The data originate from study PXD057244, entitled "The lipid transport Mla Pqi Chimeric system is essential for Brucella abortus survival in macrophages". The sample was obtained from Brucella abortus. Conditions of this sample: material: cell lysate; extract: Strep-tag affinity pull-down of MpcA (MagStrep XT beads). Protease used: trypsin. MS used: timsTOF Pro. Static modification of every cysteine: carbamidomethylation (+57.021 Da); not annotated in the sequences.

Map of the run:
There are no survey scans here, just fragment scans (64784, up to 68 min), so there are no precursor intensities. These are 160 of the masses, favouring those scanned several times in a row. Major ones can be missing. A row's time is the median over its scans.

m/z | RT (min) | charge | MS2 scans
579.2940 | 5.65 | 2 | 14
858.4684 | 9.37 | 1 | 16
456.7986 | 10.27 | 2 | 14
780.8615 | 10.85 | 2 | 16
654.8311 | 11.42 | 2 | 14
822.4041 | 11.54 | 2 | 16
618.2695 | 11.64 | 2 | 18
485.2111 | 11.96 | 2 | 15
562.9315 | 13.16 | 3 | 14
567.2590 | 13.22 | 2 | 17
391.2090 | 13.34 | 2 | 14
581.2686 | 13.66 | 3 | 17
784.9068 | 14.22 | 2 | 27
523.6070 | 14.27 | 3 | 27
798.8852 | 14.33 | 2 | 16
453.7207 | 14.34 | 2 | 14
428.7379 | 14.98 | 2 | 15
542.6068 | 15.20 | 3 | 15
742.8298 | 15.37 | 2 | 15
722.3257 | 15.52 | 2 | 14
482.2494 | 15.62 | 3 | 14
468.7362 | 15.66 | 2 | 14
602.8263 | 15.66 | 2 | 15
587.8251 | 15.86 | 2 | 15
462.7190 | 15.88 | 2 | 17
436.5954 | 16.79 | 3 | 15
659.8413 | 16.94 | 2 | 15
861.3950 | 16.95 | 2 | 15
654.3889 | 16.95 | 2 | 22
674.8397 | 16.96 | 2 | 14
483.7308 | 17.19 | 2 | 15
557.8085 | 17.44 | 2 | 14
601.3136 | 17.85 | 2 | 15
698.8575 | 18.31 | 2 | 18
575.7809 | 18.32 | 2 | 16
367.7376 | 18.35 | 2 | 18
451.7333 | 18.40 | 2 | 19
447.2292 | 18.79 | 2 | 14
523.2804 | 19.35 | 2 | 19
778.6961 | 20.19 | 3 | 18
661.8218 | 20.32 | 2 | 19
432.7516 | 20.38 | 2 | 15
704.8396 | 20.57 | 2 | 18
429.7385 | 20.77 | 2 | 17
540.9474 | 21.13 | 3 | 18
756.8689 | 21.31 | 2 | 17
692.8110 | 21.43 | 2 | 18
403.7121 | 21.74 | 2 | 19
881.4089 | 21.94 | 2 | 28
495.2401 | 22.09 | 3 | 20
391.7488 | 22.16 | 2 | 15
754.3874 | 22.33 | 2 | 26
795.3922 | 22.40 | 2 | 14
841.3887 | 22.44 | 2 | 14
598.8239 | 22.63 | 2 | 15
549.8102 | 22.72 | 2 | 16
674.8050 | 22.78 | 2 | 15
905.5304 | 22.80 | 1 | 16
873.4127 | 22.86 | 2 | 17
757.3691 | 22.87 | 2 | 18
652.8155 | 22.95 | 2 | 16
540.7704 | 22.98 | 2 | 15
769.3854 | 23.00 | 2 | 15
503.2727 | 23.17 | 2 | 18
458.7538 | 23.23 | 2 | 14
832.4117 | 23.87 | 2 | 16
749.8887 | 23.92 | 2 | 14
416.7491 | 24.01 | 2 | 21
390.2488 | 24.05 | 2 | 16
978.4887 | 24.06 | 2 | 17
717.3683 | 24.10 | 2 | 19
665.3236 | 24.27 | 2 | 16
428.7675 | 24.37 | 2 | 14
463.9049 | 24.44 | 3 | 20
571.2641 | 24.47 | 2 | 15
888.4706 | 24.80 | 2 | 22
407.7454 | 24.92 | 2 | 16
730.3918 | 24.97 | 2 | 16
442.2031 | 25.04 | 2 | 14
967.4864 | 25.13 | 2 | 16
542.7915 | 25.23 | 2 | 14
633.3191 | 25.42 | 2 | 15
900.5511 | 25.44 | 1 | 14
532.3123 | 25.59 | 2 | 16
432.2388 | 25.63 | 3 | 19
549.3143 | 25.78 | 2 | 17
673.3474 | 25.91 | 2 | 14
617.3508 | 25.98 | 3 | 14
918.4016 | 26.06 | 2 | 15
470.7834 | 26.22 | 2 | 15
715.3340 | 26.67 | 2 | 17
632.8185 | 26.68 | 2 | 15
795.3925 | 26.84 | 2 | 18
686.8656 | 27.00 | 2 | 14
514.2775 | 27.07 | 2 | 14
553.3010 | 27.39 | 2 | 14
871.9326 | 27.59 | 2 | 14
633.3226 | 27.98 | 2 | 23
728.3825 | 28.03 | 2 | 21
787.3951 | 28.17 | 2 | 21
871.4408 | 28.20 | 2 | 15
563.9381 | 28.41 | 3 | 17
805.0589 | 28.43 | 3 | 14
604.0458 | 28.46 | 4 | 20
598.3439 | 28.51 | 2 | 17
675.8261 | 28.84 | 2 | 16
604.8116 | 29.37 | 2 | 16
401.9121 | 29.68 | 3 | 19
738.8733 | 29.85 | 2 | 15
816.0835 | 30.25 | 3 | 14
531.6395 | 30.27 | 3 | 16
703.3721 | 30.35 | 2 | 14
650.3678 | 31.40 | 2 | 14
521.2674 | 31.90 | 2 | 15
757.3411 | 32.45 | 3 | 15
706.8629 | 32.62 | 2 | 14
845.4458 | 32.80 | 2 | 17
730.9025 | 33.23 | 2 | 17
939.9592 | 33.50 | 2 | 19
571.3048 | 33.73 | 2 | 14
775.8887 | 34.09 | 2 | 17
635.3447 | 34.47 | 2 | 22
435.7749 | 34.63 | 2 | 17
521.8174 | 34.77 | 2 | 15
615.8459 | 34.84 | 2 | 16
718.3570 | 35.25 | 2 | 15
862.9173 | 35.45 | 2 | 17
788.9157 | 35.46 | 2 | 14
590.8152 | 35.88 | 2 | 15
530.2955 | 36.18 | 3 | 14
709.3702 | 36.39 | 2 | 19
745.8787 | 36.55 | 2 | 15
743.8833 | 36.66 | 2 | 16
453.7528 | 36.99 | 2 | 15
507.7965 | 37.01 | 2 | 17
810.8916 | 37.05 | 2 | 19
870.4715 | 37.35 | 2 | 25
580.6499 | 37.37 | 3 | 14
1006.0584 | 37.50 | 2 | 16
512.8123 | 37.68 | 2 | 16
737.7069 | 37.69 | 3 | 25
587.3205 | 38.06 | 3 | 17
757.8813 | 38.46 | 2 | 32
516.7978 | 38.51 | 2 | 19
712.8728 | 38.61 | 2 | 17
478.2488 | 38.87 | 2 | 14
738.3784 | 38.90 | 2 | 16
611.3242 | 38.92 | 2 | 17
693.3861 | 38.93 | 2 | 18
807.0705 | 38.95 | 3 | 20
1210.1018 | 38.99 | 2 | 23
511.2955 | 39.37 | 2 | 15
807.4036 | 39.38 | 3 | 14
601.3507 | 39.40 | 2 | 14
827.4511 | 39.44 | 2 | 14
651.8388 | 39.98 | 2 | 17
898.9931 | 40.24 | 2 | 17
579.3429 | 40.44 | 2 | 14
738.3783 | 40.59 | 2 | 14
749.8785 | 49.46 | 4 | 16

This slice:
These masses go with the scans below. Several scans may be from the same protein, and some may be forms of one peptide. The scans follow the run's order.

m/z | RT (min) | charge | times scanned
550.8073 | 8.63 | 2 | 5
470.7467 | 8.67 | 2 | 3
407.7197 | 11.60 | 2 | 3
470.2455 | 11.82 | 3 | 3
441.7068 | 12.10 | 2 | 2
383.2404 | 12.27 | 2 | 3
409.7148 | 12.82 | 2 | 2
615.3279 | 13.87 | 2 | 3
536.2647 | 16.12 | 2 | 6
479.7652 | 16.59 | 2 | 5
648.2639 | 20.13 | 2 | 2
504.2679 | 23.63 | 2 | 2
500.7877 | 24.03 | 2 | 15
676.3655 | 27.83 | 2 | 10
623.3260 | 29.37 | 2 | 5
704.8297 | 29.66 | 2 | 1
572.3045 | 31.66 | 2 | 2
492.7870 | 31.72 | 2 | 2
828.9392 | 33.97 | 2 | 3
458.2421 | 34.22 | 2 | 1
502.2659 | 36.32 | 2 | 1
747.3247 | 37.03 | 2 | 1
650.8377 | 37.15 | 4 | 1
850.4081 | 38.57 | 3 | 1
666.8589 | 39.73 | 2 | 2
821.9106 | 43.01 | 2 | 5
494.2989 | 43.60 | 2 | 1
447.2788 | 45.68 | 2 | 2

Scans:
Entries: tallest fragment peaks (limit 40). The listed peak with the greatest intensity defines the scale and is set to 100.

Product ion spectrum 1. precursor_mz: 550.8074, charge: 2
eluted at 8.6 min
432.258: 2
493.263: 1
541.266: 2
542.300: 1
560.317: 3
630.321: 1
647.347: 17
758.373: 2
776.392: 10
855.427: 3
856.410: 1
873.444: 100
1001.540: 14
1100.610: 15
Best hit: VKPESQVSAR
Confidence in the match: very strong
Other candidates: nothing close
From: Proline--tRNA ligase (proS, Q57DT1)
Fragment assignments: 432.258 = y4+, 541.266 = internal PESQV, 542.300 = precursor-NH3++, 560.317 = y5+, 630.321 = y6-NH3+, 647.347 = y6+, 776.392 = y7+, 855.427 = y8-H2O+, 856.410 = y8-NH3+, 873.444 = y8+, 1001.540 = y9+, 1100.610 = precursor+

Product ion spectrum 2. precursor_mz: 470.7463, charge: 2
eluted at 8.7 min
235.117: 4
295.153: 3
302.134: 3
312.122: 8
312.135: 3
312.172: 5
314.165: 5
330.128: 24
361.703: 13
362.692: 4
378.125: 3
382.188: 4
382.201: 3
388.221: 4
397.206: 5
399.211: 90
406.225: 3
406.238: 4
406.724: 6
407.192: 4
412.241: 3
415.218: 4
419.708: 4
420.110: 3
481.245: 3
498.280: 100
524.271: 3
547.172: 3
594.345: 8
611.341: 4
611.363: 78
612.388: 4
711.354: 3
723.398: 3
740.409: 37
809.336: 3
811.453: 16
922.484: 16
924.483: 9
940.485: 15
Best hit: EAEIVSHR
Confidence in the match: very strong
Other candidates: nothing close
From: Proline--tRNA ligase (proS, Q57DT1)
Fragment assignments: 295.153 = y2-NH3+, 302.134 = a3+, 312.122 = b3-H2O+, 312.172 = y2+, 330.128 = b3+, 361.703 = y6-H2O++, 382.188 = y3-NH3+, 399.211 = y3+, 406.225 = y7++, 481.245 = y4-NH3+, 498.280 = y4+, 524.271 = b5-H2O+, 594.345 = y5-NH3+, 611.363 = y5+, 740.409 = y6+, 811.453 = y7+, 940.485 = precursor+

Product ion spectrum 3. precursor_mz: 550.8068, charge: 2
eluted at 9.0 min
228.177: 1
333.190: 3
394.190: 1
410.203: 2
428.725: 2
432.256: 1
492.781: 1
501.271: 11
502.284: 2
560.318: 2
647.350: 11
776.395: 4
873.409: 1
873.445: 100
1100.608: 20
Same precursor as scan 1 and at about the same time. Shared peaks include that scan's y4+, y5+, y6+, y7+ and y8+.
Best hit: VKPESQVSAR
Confidence in the match: very strong
Other candidates: nothing close
From: Proline--tRNA ligase (proS, Q57DT1)
Fragment assignments: 333.190 = y3+, 432.256 = y4+, 501.271 = y9++, 560.318 = y5+, 647.350 = y6+, 776.395 = y7+, 873.445 = y8+, 1100.608 = precursor+

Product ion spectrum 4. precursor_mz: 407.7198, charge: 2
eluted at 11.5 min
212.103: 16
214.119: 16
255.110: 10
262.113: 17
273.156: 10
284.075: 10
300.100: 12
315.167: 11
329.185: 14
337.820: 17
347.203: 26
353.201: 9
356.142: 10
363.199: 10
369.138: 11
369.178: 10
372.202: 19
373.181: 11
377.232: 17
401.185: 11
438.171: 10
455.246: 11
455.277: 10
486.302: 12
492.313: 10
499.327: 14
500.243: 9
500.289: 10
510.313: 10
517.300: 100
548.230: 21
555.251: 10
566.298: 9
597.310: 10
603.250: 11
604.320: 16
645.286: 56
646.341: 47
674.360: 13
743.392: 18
Best hit: APELAEGK
Confidence in the match: strong
Other candidates: nothing close
From: Acetate kinase (ackA, Q577H6)
Fragment assignments: 315.167 = y3-H2O+, 363.199 = y7-H2O++, 372.202 = y7++, 517.300 = y5+, 646.341 = y6+, 743.392 = y7+

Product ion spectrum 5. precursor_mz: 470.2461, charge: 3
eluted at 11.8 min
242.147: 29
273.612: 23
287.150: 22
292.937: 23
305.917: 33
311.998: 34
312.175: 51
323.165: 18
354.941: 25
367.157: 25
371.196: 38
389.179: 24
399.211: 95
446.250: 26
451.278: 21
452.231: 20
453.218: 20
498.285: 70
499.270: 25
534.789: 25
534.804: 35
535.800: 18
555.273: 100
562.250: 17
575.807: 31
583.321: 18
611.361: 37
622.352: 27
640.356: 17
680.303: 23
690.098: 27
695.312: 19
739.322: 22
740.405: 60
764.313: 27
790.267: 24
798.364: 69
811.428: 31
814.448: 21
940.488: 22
Relative to scan 2, this peptide measures about 468.24 Da heavier. Recurring here: scan 2's y2+, y3+, y4+, y5+ and y6+. Moved by the same mass: scan 2's b3+ to 798.364 (b7+ here).
Best hit: ENPKEAEIVSHR
Confidence in the match: very strong
Other candidates: nothing close
From: Proline--tRNA ligase (proS, Q57DT1)
Fragment assignments: 312.175 = y2+, 399.211 = y3+, 498.285 = y4+, 534.789 = y9++, 583.321 = y10++, 611.361 = y5+, 740.405 = y6+, 798.364 = b7+, 811.428 = y7+, 940.488 = y8+

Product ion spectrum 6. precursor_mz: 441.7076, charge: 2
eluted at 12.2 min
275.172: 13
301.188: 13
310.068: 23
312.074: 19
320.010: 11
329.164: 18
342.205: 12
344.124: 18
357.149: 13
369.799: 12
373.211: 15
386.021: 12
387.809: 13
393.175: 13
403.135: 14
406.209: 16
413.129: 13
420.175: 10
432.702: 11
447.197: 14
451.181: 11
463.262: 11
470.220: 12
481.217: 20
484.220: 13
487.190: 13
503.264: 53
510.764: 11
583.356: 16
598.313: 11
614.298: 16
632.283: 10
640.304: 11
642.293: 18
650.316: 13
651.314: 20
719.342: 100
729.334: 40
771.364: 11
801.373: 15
Best hit: YSEPMGAK
Confidence in the match: very strong
Other candidates: nothing close
From: Proline--tRNA ligase (proS, Q57DT1)
Fragment assignments: 275.172 = y3+, 406.209 = y4+, 432.702 = precursor-H2O++, 503.264 = y5+, 614.298 = y6-H2O+, 719.342 = y7+

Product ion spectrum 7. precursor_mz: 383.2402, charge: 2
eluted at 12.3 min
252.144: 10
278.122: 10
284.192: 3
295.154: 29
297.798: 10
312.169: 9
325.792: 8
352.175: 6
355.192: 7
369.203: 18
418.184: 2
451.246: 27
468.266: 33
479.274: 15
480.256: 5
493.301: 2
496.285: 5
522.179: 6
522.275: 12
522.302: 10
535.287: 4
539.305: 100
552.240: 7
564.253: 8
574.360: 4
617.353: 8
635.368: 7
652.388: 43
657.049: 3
Best hit: ILAVGHR
Confidence in the match: very strong
Other candidates: nothing close
From: Acetate kinase (ackA, Q577H6)
Fragment assignments: 295.154 = y2-NH3+, 352.175 = y3-NH3+, 369.203 = y3+, 451.246 = y4-NH3+, 468.266 = y4+, 522.275 = y5-NH3+, 539.305 = y5+, 635.368 = y6-NH3+, 652.388 = y6+

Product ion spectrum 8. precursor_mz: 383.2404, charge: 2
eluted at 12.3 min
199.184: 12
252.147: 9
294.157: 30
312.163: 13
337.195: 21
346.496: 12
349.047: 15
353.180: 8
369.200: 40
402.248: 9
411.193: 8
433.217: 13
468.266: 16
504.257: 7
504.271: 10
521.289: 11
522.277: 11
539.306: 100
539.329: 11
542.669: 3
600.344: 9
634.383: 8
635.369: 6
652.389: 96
The same precursor as scan 7 and at about the same time. Shared peaks include that scan's y3+, y4+, y5+ and y6+.
Best hit: ILAVGHR
Confidence in the match: very strong
Other candidates: nothing close
From: Acetate kinase (ackA, Q577H6)
Fragment assignments: 199.184 = a2+, 294.157 = internal VGH, 369.200 = y3+, 468.266 = y4+, 522.277 = y5-NH3+, 539.306 = y5+, 635.369 = y6-NH3+, 652.389 = y6+

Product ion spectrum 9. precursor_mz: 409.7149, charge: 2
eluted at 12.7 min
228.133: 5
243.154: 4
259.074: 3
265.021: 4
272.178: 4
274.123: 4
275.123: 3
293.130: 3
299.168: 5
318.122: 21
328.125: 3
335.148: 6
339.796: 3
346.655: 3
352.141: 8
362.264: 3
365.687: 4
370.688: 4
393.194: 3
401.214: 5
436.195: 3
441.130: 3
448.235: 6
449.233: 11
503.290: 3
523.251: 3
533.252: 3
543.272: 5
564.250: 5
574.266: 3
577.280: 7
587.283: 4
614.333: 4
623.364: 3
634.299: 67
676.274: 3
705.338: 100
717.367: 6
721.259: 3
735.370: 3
Best hit: IAGEICR
Confidence in the match: very strong
Other candidates: nothing close
From: Acetate kinase (ackA, Q577H6)
Fragment assignments: 274.123 = internal IC, 318.122 = y2-NH3+, 335.148 = y2+, 448.235 = y3+, 577.280 = y4+, 634.299 = y5+, 705.338 = y6+

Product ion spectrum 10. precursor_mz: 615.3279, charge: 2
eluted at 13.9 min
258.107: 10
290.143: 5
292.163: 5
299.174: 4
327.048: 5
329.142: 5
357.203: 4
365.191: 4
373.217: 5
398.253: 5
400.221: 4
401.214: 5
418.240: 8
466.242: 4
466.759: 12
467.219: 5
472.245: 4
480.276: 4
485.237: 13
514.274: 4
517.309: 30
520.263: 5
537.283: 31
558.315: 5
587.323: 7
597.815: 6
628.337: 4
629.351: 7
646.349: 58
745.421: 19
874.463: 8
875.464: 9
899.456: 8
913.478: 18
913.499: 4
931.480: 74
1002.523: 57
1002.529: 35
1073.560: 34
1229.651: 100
Best hit: GVAAGEVEVKDR
Confidence in the match: very strong
Other candidates: nothing close
From: Proline--tRNA ligase (proS, Q57DT1)
Fragment assignments: 258.107 = internal AGE, 290.143 = y2+, 299.174 = b4+, 373.217 = y6++, 401.214 = y3-NH3+, 418.240 = y3+, 466.242 = y8++, 467.219 = b6-H2O+, 485.237 = b6+, 517.309 = y4+, 537.283 = y10++, 628.337 = y5-H2O+, 646.349 = y5+, 745.421 = y6+, 874.463 = y7+, 875.464 = y7+ M+1, 913.478 = y8-H2O+, 931.480 = y8+, 1002.523 = y9+, 1073.560 = y10+, 1229.651 = precursor+

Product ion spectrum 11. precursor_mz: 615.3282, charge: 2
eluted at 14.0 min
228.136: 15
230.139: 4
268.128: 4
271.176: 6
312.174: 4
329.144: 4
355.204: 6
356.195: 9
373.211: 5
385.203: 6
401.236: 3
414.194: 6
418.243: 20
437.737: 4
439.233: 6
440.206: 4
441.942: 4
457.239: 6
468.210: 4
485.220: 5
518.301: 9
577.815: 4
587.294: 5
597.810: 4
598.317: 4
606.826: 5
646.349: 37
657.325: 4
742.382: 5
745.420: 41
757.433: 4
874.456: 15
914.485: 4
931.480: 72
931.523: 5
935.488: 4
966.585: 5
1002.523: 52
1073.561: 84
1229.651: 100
Same precursor as scan 10 and at about the same time. Recurring here: scan 10's y3+, y5+, y6+, y6++, y7+, y8+, y9+ and y10+.
Best hit: GVAAGEVEVKDR
Confidence in the match: very strong
Other candidates: nothing close
From: Proline--tRNA ligase (proS, Q57DT1)
Fragment assignments: 228.136 = b3+, 329.144 = internal AAGE, 356.195 = b5+, 373.211 = y6++, 418.243 = y3+, 437.737 = y7++, 457.239 = y8-H2O++, 577.815 = y11-H2O++, 606.826 = precursor-NH3++, 646.349 = y5+, 745.420 = y6+, 874.456 = y7+, 931.480 = y8+, 1002.523 = y9+, 1073.561 = y10+, 1229.651 = precursor+

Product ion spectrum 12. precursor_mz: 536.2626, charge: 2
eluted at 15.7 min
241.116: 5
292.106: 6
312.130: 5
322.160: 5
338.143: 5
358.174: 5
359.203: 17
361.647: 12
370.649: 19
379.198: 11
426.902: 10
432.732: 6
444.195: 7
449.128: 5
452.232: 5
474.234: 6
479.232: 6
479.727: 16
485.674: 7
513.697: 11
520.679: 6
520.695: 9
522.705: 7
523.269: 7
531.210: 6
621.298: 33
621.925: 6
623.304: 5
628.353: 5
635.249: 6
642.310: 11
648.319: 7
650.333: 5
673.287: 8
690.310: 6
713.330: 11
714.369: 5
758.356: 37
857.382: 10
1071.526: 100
Best hit: LAEHFDPSR
Confidence in the match: very strong
Other candidates: nothing close
From: Acetate kinase (ackA, Q577H6)
Fragment assignments: 359.203 = y3+, 474.234 = y4+, 479.727 = y8++, 621.298 = y5+, 713.330 = b6+, 758.356 = y6+, 1071.526 = precursor+

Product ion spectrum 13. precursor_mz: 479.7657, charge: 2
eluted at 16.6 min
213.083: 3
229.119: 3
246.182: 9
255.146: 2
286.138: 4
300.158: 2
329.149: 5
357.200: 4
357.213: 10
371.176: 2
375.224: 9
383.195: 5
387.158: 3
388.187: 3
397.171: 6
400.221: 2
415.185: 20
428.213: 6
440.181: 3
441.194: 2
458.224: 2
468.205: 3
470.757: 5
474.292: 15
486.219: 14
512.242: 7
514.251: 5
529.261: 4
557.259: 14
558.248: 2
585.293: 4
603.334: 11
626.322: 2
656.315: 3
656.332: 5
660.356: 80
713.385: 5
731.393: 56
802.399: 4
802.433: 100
Against scan 10, this peptide measures about 271.12 Da lighter. Moved by the same mass: scan 10's y4+ to 246.182 (y2+ here), y5+ to 375.224 (y3+ here), y6+ to 474.292 (y4+ here), y7+ to 603.334 (y5+ here), y8+ to 660.356 (y6+ here).
Best hit: GVAAGEVEVK
Confidence in the match: very strong
Other candidates: nothing close
From: Proline--tRNA ligase (proS, Q57DT1)
Fragment assignments: 229.119 = internal EV, 246.182 = y2+, 286.138 = internal GEV, 357.213 = y3-H2O+, 375.224 = y3+, 415.185 = internal GEVE, 470.757 = precursor-H2O++, 474.292 = y4+, 603.334 = y5+, 660.356 = y6+, 713.385 = y7-H2O+, 731.393 = y7+, 802.433 = y8+

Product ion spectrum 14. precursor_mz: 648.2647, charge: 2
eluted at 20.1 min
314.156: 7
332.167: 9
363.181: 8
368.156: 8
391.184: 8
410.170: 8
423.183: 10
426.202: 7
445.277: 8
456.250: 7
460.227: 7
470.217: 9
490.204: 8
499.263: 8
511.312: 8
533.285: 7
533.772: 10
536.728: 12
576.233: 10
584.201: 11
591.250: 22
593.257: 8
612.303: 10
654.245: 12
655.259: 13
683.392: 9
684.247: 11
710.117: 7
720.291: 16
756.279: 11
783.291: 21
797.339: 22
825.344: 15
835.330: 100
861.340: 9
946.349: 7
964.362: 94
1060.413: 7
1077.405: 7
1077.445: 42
Best hit: SMIEDESNHAY
Confidence in the match: very strong
Other candidates: nothing close
From: CydB, cytochrome d ubiquinol oxidase, subunit II (cydB, F8WJS6)
Fragment assignments: 314.156 = b3-H2O+, 332.167 = b3+, 576.233 = b5+, 591.250 = y5+, 720.291 = y6+, 835.330 = y7+, 946.349 = y8-H2O+, 964.362 = y8+, 1060.413 = y9-NH3+, 1077.445 = y9+

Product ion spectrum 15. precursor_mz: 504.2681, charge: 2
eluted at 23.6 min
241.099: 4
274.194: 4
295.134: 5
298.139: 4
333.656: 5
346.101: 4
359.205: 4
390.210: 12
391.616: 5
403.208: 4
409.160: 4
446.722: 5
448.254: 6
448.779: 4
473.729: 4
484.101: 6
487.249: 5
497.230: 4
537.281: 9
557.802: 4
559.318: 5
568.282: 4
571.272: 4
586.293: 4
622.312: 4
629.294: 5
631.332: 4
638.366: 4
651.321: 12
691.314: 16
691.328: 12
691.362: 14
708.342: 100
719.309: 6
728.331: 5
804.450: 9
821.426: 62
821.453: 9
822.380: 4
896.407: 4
Best hit: SVIGNFSQR
Confidence in the match: very strong
Other candidates: nothing close
From: Acetate kinase (ackA, Q577H6)
Fragment assignments: 390.210 = y3+, 537.281 = y4+, 651.321 = y5+, 691.314 = y6-NH3+, 708.342 = y6+, 821.426 = y7+

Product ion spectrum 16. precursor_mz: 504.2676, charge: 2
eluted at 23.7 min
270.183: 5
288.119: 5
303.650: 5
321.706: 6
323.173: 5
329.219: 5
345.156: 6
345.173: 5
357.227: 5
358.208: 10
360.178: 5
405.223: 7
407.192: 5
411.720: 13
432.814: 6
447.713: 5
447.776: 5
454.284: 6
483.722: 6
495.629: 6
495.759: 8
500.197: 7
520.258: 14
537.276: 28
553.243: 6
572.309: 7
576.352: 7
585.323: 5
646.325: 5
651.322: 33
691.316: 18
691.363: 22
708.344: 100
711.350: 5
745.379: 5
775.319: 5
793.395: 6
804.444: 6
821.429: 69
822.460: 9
The same precursor as scan 15 and at about the same time. The peaks in common include scan 15's y4+, y5+, y6+ and y7+.
Best hit: SVIGNFSQR
Confidence in the match: very strong
Other candidates: nothing close
From: Acetate kinase (ackA, Q577H6)
Fragment assignments: 270.183 = internal VIG, 495.759 = precursor-NH3++, 520.258 = y4-NH3+, 537.276 = y4+, 651.322 = y5+, 691.316 = y6-NH3+, 708.344 = y6+, 821.429 = y7+

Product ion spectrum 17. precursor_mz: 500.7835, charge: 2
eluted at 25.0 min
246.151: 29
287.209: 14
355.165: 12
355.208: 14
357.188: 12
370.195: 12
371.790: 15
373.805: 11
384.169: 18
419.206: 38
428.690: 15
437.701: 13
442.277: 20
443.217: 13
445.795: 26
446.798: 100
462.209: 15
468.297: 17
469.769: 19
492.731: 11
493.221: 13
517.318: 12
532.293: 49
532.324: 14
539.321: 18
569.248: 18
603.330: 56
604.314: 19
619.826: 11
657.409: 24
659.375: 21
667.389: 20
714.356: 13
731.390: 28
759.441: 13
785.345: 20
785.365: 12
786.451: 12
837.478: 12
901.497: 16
Best hit: VGLQAIPM[+15.9949]R
Confidence in the match: very strong
Other candidates: nothing close
From: Proline--tRNA ligase (proS, Q57DT1)
Fragment assignments: 355.208 = y3-CH4SO+, 419.206 = y3+, 468.297 = y4-CH4SO+, 532.293 = y4+, 603.330 = y5+, 667.389 = y6-CH4SO+, 714.356 = y6-NH3+, 731.390 = y6+, 901.497 = y8+

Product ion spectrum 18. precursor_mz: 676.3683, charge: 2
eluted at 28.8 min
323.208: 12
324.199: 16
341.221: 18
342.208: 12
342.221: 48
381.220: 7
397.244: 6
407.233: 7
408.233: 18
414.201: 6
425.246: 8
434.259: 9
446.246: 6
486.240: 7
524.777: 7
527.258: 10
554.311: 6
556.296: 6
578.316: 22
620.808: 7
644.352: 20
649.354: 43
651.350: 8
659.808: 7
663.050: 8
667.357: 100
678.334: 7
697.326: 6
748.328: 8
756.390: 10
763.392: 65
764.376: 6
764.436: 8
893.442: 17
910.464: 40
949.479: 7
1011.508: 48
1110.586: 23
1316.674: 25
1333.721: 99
Best hit: QLVTFNAGSSTVK
Confidence in the match: very strong
Other candidates: nothing close
From: Acetate kinase (ackA, Q577H6)
Fragment assignments: 323.208 = b3-H2O+, 341.221 = b3+, 425.246 = b4-NH3+, 434.259 = y4+, 578.316 = y6+, 649.354 = y7+, 667.357 = precursor-H2O++, 756.390 = b7-H2O+, 763.392 = y8+, 893.442 = y9-NH3+, 910.464 = y9+, 1011.508 = y10+, 1110.586 = y11+

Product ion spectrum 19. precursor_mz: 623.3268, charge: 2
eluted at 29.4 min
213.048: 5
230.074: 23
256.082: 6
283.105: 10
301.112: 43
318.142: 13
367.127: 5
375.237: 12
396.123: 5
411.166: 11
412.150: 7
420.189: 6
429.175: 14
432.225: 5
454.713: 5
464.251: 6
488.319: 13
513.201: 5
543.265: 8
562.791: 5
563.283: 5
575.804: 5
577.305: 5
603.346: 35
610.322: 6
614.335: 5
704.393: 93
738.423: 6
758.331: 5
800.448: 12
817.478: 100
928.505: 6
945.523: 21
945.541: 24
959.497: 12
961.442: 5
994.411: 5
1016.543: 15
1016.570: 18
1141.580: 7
Best hit: NDAQLTDIVTR
Confidence in the match: very strong
Other candidates: nothing close
From: Proline--tRNA ligase (proS, Q57DT1)
Fragment assignments: 213.048 = b2-NH3+, 230.074 = b2+, 283.105 = b3-H2O+, 301.112 = b3+, 375.237 = y3+, 411.166 = b4-H2O+, 412.150 = b4-NH3+, 429.175 = b4+, 488.319 = y4+, 603.346 = y5+, 704.393 = y6+, 758.331 = b7+, 800.448 = y7-NH3+, 817.478 = y7+, 928.505 = y8-NH3+, 945.541 = y8+, 1016.570 = y9+

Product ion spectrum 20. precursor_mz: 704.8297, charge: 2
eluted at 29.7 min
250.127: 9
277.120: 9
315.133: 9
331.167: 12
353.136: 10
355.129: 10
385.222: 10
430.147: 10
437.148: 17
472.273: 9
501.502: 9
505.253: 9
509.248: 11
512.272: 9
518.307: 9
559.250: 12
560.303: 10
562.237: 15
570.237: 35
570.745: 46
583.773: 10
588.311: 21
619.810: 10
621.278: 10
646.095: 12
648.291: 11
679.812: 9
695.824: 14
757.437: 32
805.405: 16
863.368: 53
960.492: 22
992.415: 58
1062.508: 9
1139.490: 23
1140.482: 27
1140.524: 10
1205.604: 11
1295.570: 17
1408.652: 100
Best hit: IGVFECDENAVR
Confidence in the match: strong
Other candidates: nothing close
From: Acetate kinase (ackA, Q577H6)
Fragment assignments: 315.133 = internal ENA, 437.148 = internal FEC, 570.237 = y9++, 588.311 = y5+, 648.291 = y11++, 695.824 = precursor-H2O++, 863.368 = y7+, 992.415 = y8+, 1139.490 = y9+, 1295.570 = y11+, 1408.652 = precursor+

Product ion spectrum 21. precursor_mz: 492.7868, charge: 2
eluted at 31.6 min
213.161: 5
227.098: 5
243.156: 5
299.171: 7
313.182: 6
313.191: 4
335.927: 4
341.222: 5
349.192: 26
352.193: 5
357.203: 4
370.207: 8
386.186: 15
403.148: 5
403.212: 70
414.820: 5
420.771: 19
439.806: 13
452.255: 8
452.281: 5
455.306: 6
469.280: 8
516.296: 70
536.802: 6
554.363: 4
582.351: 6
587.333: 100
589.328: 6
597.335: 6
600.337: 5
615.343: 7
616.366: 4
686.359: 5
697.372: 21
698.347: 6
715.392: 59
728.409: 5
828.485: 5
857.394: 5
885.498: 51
Against scan 17, the neutral mass is about 15.99 Da lighter. Moved by the same mass: scan 17's y3+ to 403.212, y4+ to 516.296, y5+ to 587.333, y6+ to 715.392, y8+ to 885.498.
Best hit: VGLQAIPMR
Confidence in the match: very strong
Other candidates: nothing close
From: Proline--tRNA ligase (proS, Q57DT1)
Fragment assignments: 299.171 = internal GLQ, 370.207 = internal GLQA, 386.186 = y3-NH3+, 403.212 = y3+, 452.255 = b5-NH3+, 469.280 = b5+, 516.296 = y4+, 587.333 = y5+, 715.392 = y6+, 885.498 = y8+

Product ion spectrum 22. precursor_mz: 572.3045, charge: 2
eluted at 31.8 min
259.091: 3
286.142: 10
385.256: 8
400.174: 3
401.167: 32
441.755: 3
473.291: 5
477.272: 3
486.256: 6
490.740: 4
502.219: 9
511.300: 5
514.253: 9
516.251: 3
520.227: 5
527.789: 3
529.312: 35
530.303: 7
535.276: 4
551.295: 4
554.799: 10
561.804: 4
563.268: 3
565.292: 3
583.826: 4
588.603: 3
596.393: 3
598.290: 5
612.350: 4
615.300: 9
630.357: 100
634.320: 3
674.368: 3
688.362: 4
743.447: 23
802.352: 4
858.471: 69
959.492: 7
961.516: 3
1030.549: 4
Best hit: GDIDLTGSPLR
Confidence in the match: very strong
Other candidates: nothing close
From: Acetate kinase (ackA, Q577H6)
Fragment assignments: 286.142 = b3+, 385.256 = y3+, 401.167 = b4+, 477.272 = y9-H2O++, 486.256 = a5+, 511.300 = y5-H2O+, 514.253 = b5+, 529.312 = y5+, 535.276 = y10-NH3++, 612.350 = y6-H2O+, 615.300 = b6+, 630.357 = y6+, 743.447 = y7+, 858.471 = y8+

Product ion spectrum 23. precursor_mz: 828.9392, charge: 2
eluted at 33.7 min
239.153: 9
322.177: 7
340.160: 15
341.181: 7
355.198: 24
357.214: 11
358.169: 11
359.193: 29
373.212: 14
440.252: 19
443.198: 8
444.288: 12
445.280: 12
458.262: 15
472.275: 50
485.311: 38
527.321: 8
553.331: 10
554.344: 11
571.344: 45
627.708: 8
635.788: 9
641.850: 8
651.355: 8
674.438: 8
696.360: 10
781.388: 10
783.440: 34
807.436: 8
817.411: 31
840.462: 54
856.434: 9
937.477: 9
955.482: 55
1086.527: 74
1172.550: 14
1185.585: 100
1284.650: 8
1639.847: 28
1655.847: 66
Best hit: ITSAVVMDGPSNPLQK
Confidence in the match: strong
Other candidates: nothing close
From: CydB, cytochrome d ubiquinol oxidase, subunit II (cydB, F8WJS6)
Fragment assignments: 355.198 = b4-H2O+, 357.214 = internal SAVV, 359.193 = internal TSAV, 373.212 = b4+, 472.275 = b5+, 485.311 = y4+, 553.331 = b6-H2O+, 571.344 = b6+, 783.440 = y7+, 817.411 = b8+, 840.462 = y8+, 856.434 = b9-H2O+, 937.477 = y9-H2O+, 955.482 = y9+, 1086.527 = y10+, 1172.550 = b12+, 1185.585 = y11+, 1284.650 = y12+

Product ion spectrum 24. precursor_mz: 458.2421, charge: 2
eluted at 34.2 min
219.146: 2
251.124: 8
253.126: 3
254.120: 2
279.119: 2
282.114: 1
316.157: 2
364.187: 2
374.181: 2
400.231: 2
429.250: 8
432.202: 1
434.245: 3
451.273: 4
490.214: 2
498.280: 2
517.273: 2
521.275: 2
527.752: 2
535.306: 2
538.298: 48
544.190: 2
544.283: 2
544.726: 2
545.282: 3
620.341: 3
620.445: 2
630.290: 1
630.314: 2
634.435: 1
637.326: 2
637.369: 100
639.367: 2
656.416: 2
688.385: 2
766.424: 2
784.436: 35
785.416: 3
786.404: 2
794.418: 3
Best hit: MFVSYLR
Confidence in the match: very strong
Other candidates: nothing close
From: Proline--tRNA ligase (proS, Q57DT1)
Fragment assignments: 251.124 = a2+, 279.119 = b2+, 364.187 = internal SYL, 434.245 = y3-NH3+, 451.273 = y3+, 521.275 = y4-NH3+, 538.298 = y4+, 620.341 = y5-NH3+, 637.369 = y5+, 766.424 = y6-H2O+, 784.436 = y6+

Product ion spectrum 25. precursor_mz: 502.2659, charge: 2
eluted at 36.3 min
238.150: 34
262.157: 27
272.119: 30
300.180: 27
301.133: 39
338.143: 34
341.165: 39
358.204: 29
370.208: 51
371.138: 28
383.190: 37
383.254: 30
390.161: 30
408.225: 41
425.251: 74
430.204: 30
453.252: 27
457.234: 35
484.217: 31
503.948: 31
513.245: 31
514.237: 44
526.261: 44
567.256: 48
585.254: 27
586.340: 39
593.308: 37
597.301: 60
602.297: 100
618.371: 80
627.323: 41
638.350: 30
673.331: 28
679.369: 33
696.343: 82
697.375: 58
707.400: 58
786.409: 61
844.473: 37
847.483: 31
Best hit: AAINMLTAQA
Confidence in the match: weak
Other candidates: nothing close
From: Proline--tRNA ligase (proS, Q57DT1), if the peptide is right
Fragment assignments: 272.119 = y3-NH3+, 370.208 = b4+, 484.217 = b5-NH3+, 597.301 = b6-NH3+, 697.375 = b7-H2O+, 786.409 = b8+

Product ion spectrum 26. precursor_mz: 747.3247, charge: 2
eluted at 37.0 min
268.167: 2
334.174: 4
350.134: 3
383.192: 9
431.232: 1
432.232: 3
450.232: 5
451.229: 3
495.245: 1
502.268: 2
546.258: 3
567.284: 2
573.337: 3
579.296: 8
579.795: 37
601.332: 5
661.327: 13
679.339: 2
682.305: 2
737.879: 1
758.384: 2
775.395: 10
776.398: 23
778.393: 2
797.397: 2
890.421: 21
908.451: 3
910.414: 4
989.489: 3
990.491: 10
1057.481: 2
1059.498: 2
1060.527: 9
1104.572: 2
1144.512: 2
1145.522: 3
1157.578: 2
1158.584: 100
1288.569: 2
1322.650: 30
Best hit: DAYSFDLDYEGAK
Confidence in the match: strong
Other candidates: nothing close
From: Proline--tRNA ligase (proS, Q57DT1)
Fragment assignments: 350.134 = b3+, 682.305 = y6+, 910.414 = y8+, 1057.481 = y9+, 1144.512 = y10+, 1145.522 = y10+ M+1
Likely interfering peptide: GIYPAVDPLDSTSR (2+, m/z 745.88): 334.174 = b3+, 431.232 = b4+, 450.232 = y4+, 502.268 = b5+, 601.332 = b6+, 775.395 = y7+, 890.421 = y8+, 989.489 = y9+, 1060.527 = y10+, 1157.578 = y11+

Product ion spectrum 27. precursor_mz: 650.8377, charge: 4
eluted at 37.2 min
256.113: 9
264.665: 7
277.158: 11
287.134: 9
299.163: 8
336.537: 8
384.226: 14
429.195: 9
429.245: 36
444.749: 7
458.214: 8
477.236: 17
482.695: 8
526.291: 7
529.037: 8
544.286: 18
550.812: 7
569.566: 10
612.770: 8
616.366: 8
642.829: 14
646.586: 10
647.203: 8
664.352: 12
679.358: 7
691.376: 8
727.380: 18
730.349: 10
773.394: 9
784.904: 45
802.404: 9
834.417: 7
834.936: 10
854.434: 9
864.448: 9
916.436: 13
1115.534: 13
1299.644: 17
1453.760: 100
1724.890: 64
Best hit: LYEALTNAGVDPLLDDKDERPGAK
Confidence in the match: strong
Other candidates: nothing close
From: Proline--tRNA ligase (proS, Q57DT1)
Fragment assignments: 264.665 = y5++, 277.158 = b2+, 287.134 = internal TNA, 477.236 = b4+, 646.586 = precursor-NH3++++, 691.376 = b6+, 727.380 = y13++, 784.904 = y14++, 834.417 = y15++, 854.434 = y16-NH3++, 916.436 = b9-NH3+, 1453.760 = y13+, 1724.890 = y16+
Likely interfering peptide: IAAQWWDPQGK (2+, m/z 650.32): 384.226 = b4+, 429.245 = y4+, 730.349 = y6+, 1115.534 = y9+

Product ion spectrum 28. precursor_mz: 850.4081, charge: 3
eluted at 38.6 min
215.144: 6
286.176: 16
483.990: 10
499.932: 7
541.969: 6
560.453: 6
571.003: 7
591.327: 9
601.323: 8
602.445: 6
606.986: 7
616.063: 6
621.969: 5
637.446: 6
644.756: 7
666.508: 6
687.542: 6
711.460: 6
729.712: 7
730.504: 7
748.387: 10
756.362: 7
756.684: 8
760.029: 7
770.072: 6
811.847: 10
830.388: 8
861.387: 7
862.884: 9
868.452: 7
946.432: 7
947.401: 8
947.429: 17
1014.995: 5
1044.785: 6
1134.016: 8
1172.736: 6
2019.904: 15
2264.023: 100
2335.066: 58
Best hit: TIAPFGAGIVNMKPGDEGCDGVSEK
Confidence in the match: strong
Other candidates: nothing close
From: Proline--tRNA ligase (proS, Q57DT1)
Fragment assignments: 286.176 = b3+, 811.847 = y15++, 861.387 = y16++, 946.432 = y18++, 2019.904 = y20+, 2264.023 = y22+, 2335.066 = y23+

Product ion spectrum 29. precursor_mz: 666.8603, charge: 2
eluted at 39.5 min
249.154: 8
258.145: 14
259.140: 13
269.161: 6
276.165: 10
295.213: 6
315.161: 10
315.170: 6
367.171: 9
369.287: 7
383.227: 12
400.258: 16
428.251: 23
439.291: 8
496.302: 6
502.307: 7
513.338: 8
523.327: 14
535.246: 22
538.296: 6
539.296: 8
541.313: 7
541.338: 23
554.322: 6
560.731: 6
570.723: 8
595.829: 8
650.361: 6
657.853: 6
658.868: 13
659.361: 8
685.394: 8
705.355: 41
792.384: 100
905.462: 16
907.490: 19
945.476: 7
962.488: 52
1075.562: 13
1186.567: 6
Best hit: SGLLGLSGLSGDTR
Confidence in the match: very strong
Other candidates: nothing close
From: Acetate kinase (ackA, Q577H6)
Fragment assignments: 258.145 = b3+, 259.140 = y2-NH3+, 276.165 = y2+, 400.258 = a5+, 428.251 = b5+, 513.338 = a6+, 523.327 = b6-H2O+, 535.246 = y5+, 538.296 = y11++, 541.338 = b6+, 657.853 = precursor-H2O++, 685.394 = b8+, 705.355 = y7+, 792.384 = y8+, 905.462 = y9+, 945.476 = y10-NH3+, 962.488 = y10+, 1075.562 = y11+

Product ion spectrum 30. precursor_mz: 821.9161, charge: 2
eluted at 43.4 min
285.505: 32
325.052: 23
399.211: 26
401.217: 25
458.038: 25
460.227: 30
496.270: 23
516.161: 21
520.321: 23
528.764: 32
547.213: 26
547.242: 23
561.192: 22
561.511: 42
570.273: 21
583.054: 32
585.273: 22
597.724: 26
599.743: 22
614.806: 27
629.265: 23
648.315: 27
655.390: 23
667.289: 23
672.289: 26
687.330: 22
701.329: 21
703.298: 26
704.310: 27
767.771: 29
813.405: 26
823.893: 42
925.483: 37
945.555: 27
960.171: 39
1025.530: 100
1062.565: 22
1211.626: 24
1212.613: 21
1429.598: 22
Best hit: unidentified

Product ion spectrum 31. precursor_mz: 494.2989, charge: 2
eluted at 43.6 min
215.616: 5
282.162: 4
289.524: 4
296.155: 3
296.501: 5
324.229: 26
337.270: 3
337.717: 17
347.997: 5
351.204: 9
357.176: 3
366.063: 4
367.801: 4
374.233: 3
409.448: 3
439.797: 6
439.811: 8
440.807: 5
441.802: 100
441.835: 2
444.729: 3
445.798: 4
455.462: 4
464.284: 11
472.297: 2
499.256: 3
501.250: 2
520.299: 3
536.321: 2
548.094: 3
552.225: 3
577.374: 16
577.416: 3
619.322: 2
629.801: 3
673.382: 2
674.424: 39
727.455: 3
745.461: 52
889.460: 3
Best hit: ELAPLLFGK
Confidence in the match: very strong
Other candidates: nothing close
From: CydB, cytochrome d ubiquinol oxidase, subunit II (cydB, F8WJS6)
Fragment assignments: 296.155 = b3-H2O+, 324.229 = internal PLL, 337.717 = y6++, 351.204 = y3+, 464.284 = y4+, 577.374 = y5+, 674.424 = y6+, 745.461 = y7+

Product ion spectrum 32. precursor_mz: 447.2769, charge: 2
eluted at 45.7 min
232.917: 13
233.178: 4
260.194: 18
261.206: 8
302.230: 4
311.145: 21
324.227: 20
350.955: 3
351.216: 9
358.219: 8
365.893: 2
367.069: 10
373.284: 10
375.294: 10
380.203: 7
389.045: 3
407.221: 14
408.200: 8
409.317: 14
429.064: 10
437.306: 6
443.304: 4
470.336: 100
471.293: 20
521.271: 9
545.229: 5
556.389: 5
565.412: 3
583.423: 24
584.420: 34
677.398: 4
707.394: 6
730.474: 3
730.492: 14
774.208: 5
Best hit: YFLPILK
Confidence in the match: very strong
Other candidates: nothing close
From: Proline--tRNA ligase (proS, Q57DT1)
Fragment assignments: 260.194 = y2+, 311.145 = b2+, 358.219 = internal FLP, 373.284 = y3+, 470.336 = y4+, 521.271 = b4+, 583.423 = y5+, 730.492 = y6+

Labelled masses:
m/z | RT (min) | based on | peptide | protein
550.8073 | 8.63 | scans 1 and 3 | VKPESQVSAR | proS
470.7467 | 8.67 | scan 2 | EAEIVSHR | proS
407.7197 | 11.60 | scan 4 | APELAEGK | ackA
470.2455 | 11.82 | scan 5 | ENPKEAEIVSHR | proS
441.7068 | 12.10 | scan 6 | YSEPMGAK | proS
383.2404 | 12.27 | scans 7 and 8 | ILAVGHR | ackA
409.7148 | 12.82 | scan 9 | IAGEICR | ackA
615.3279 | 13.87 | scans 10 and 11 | GVAAGEVEVKDR | proS
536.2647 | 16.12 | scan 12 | LAEHFDPSR | ackA
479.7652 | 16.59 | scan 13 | GVAAGEVEVK | proS
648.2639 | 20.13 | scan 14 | SMIEDESNHAY | cydB
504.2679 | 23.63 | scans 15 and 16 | SVIGNFSQR | ackA
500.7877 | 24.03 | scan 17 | VGLQAIPM[+15.9949]R | proS
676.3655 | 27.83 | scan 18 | QLVTFNAGSSTVK | ackA
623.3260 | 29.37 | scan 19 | NDAQLTDIVTR | proS
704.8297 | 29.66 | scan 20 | IGVFECDENAVR | ackA
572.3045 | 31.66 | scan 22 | GDIDLTGSPLR | ackA
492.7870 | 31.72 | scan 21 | VGLQAIPMR | proS
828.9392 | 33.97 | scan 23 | ITSAVVMDGPSNPLQK | cydB
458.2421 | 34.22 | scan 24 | MFVSYLR | proS
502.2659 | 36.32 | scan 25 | AAINMLTAQA (uncertain) | proS, if the peptide is right
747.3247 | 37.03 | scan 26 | DAYSFDLDYEGAK | proS
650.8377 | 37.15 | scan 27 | LYEALTNAGVDPLLDDKDERPGAK | proS
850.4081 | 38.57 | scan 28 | TIAPFGAGIVNMKPGDEGCDGVSEK | proS
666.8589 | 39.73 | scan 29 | SGLLGLSGLSGDTR | ackA
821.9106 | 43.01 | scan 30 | unknown | -
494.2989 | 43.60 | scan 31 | ELAPLLFGK | cydB
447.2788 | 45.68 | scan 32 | YFLPILK | proS

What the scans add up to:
- Scans 1, 2, 3, 5, 6, 10, 11, 13, 17, 19, 21, 24, 26, 27, 28 and 32: 13 peptides of Proline--tRNA ligase (proS, Q57DT1). These scans cover residues 6-24, 159-171, 177-183, 188-196, 241-251, 271-280, 294-301, 343-391 and 410-421 of its 442 residues. Scan 25 may belong here too.
- Scans 4, 7, 8, 9, 12, 15, 16, 18, 20, 22 and 29: 9 peptides of Acetate kinase (ackA, Q577H6). These scans cover residues 4-28, 33-43, 76-91, 185-201, 270-283 and 304-310 of its 401 residues.
- Scans 14, 23 and 31: 3 peptides of CydB, cytochrome d ubiquinol oxidase, subunit II (cydB, F8WJS6). These scans cover residues 236-251, 293-301 and 374-384 of its 384 residues.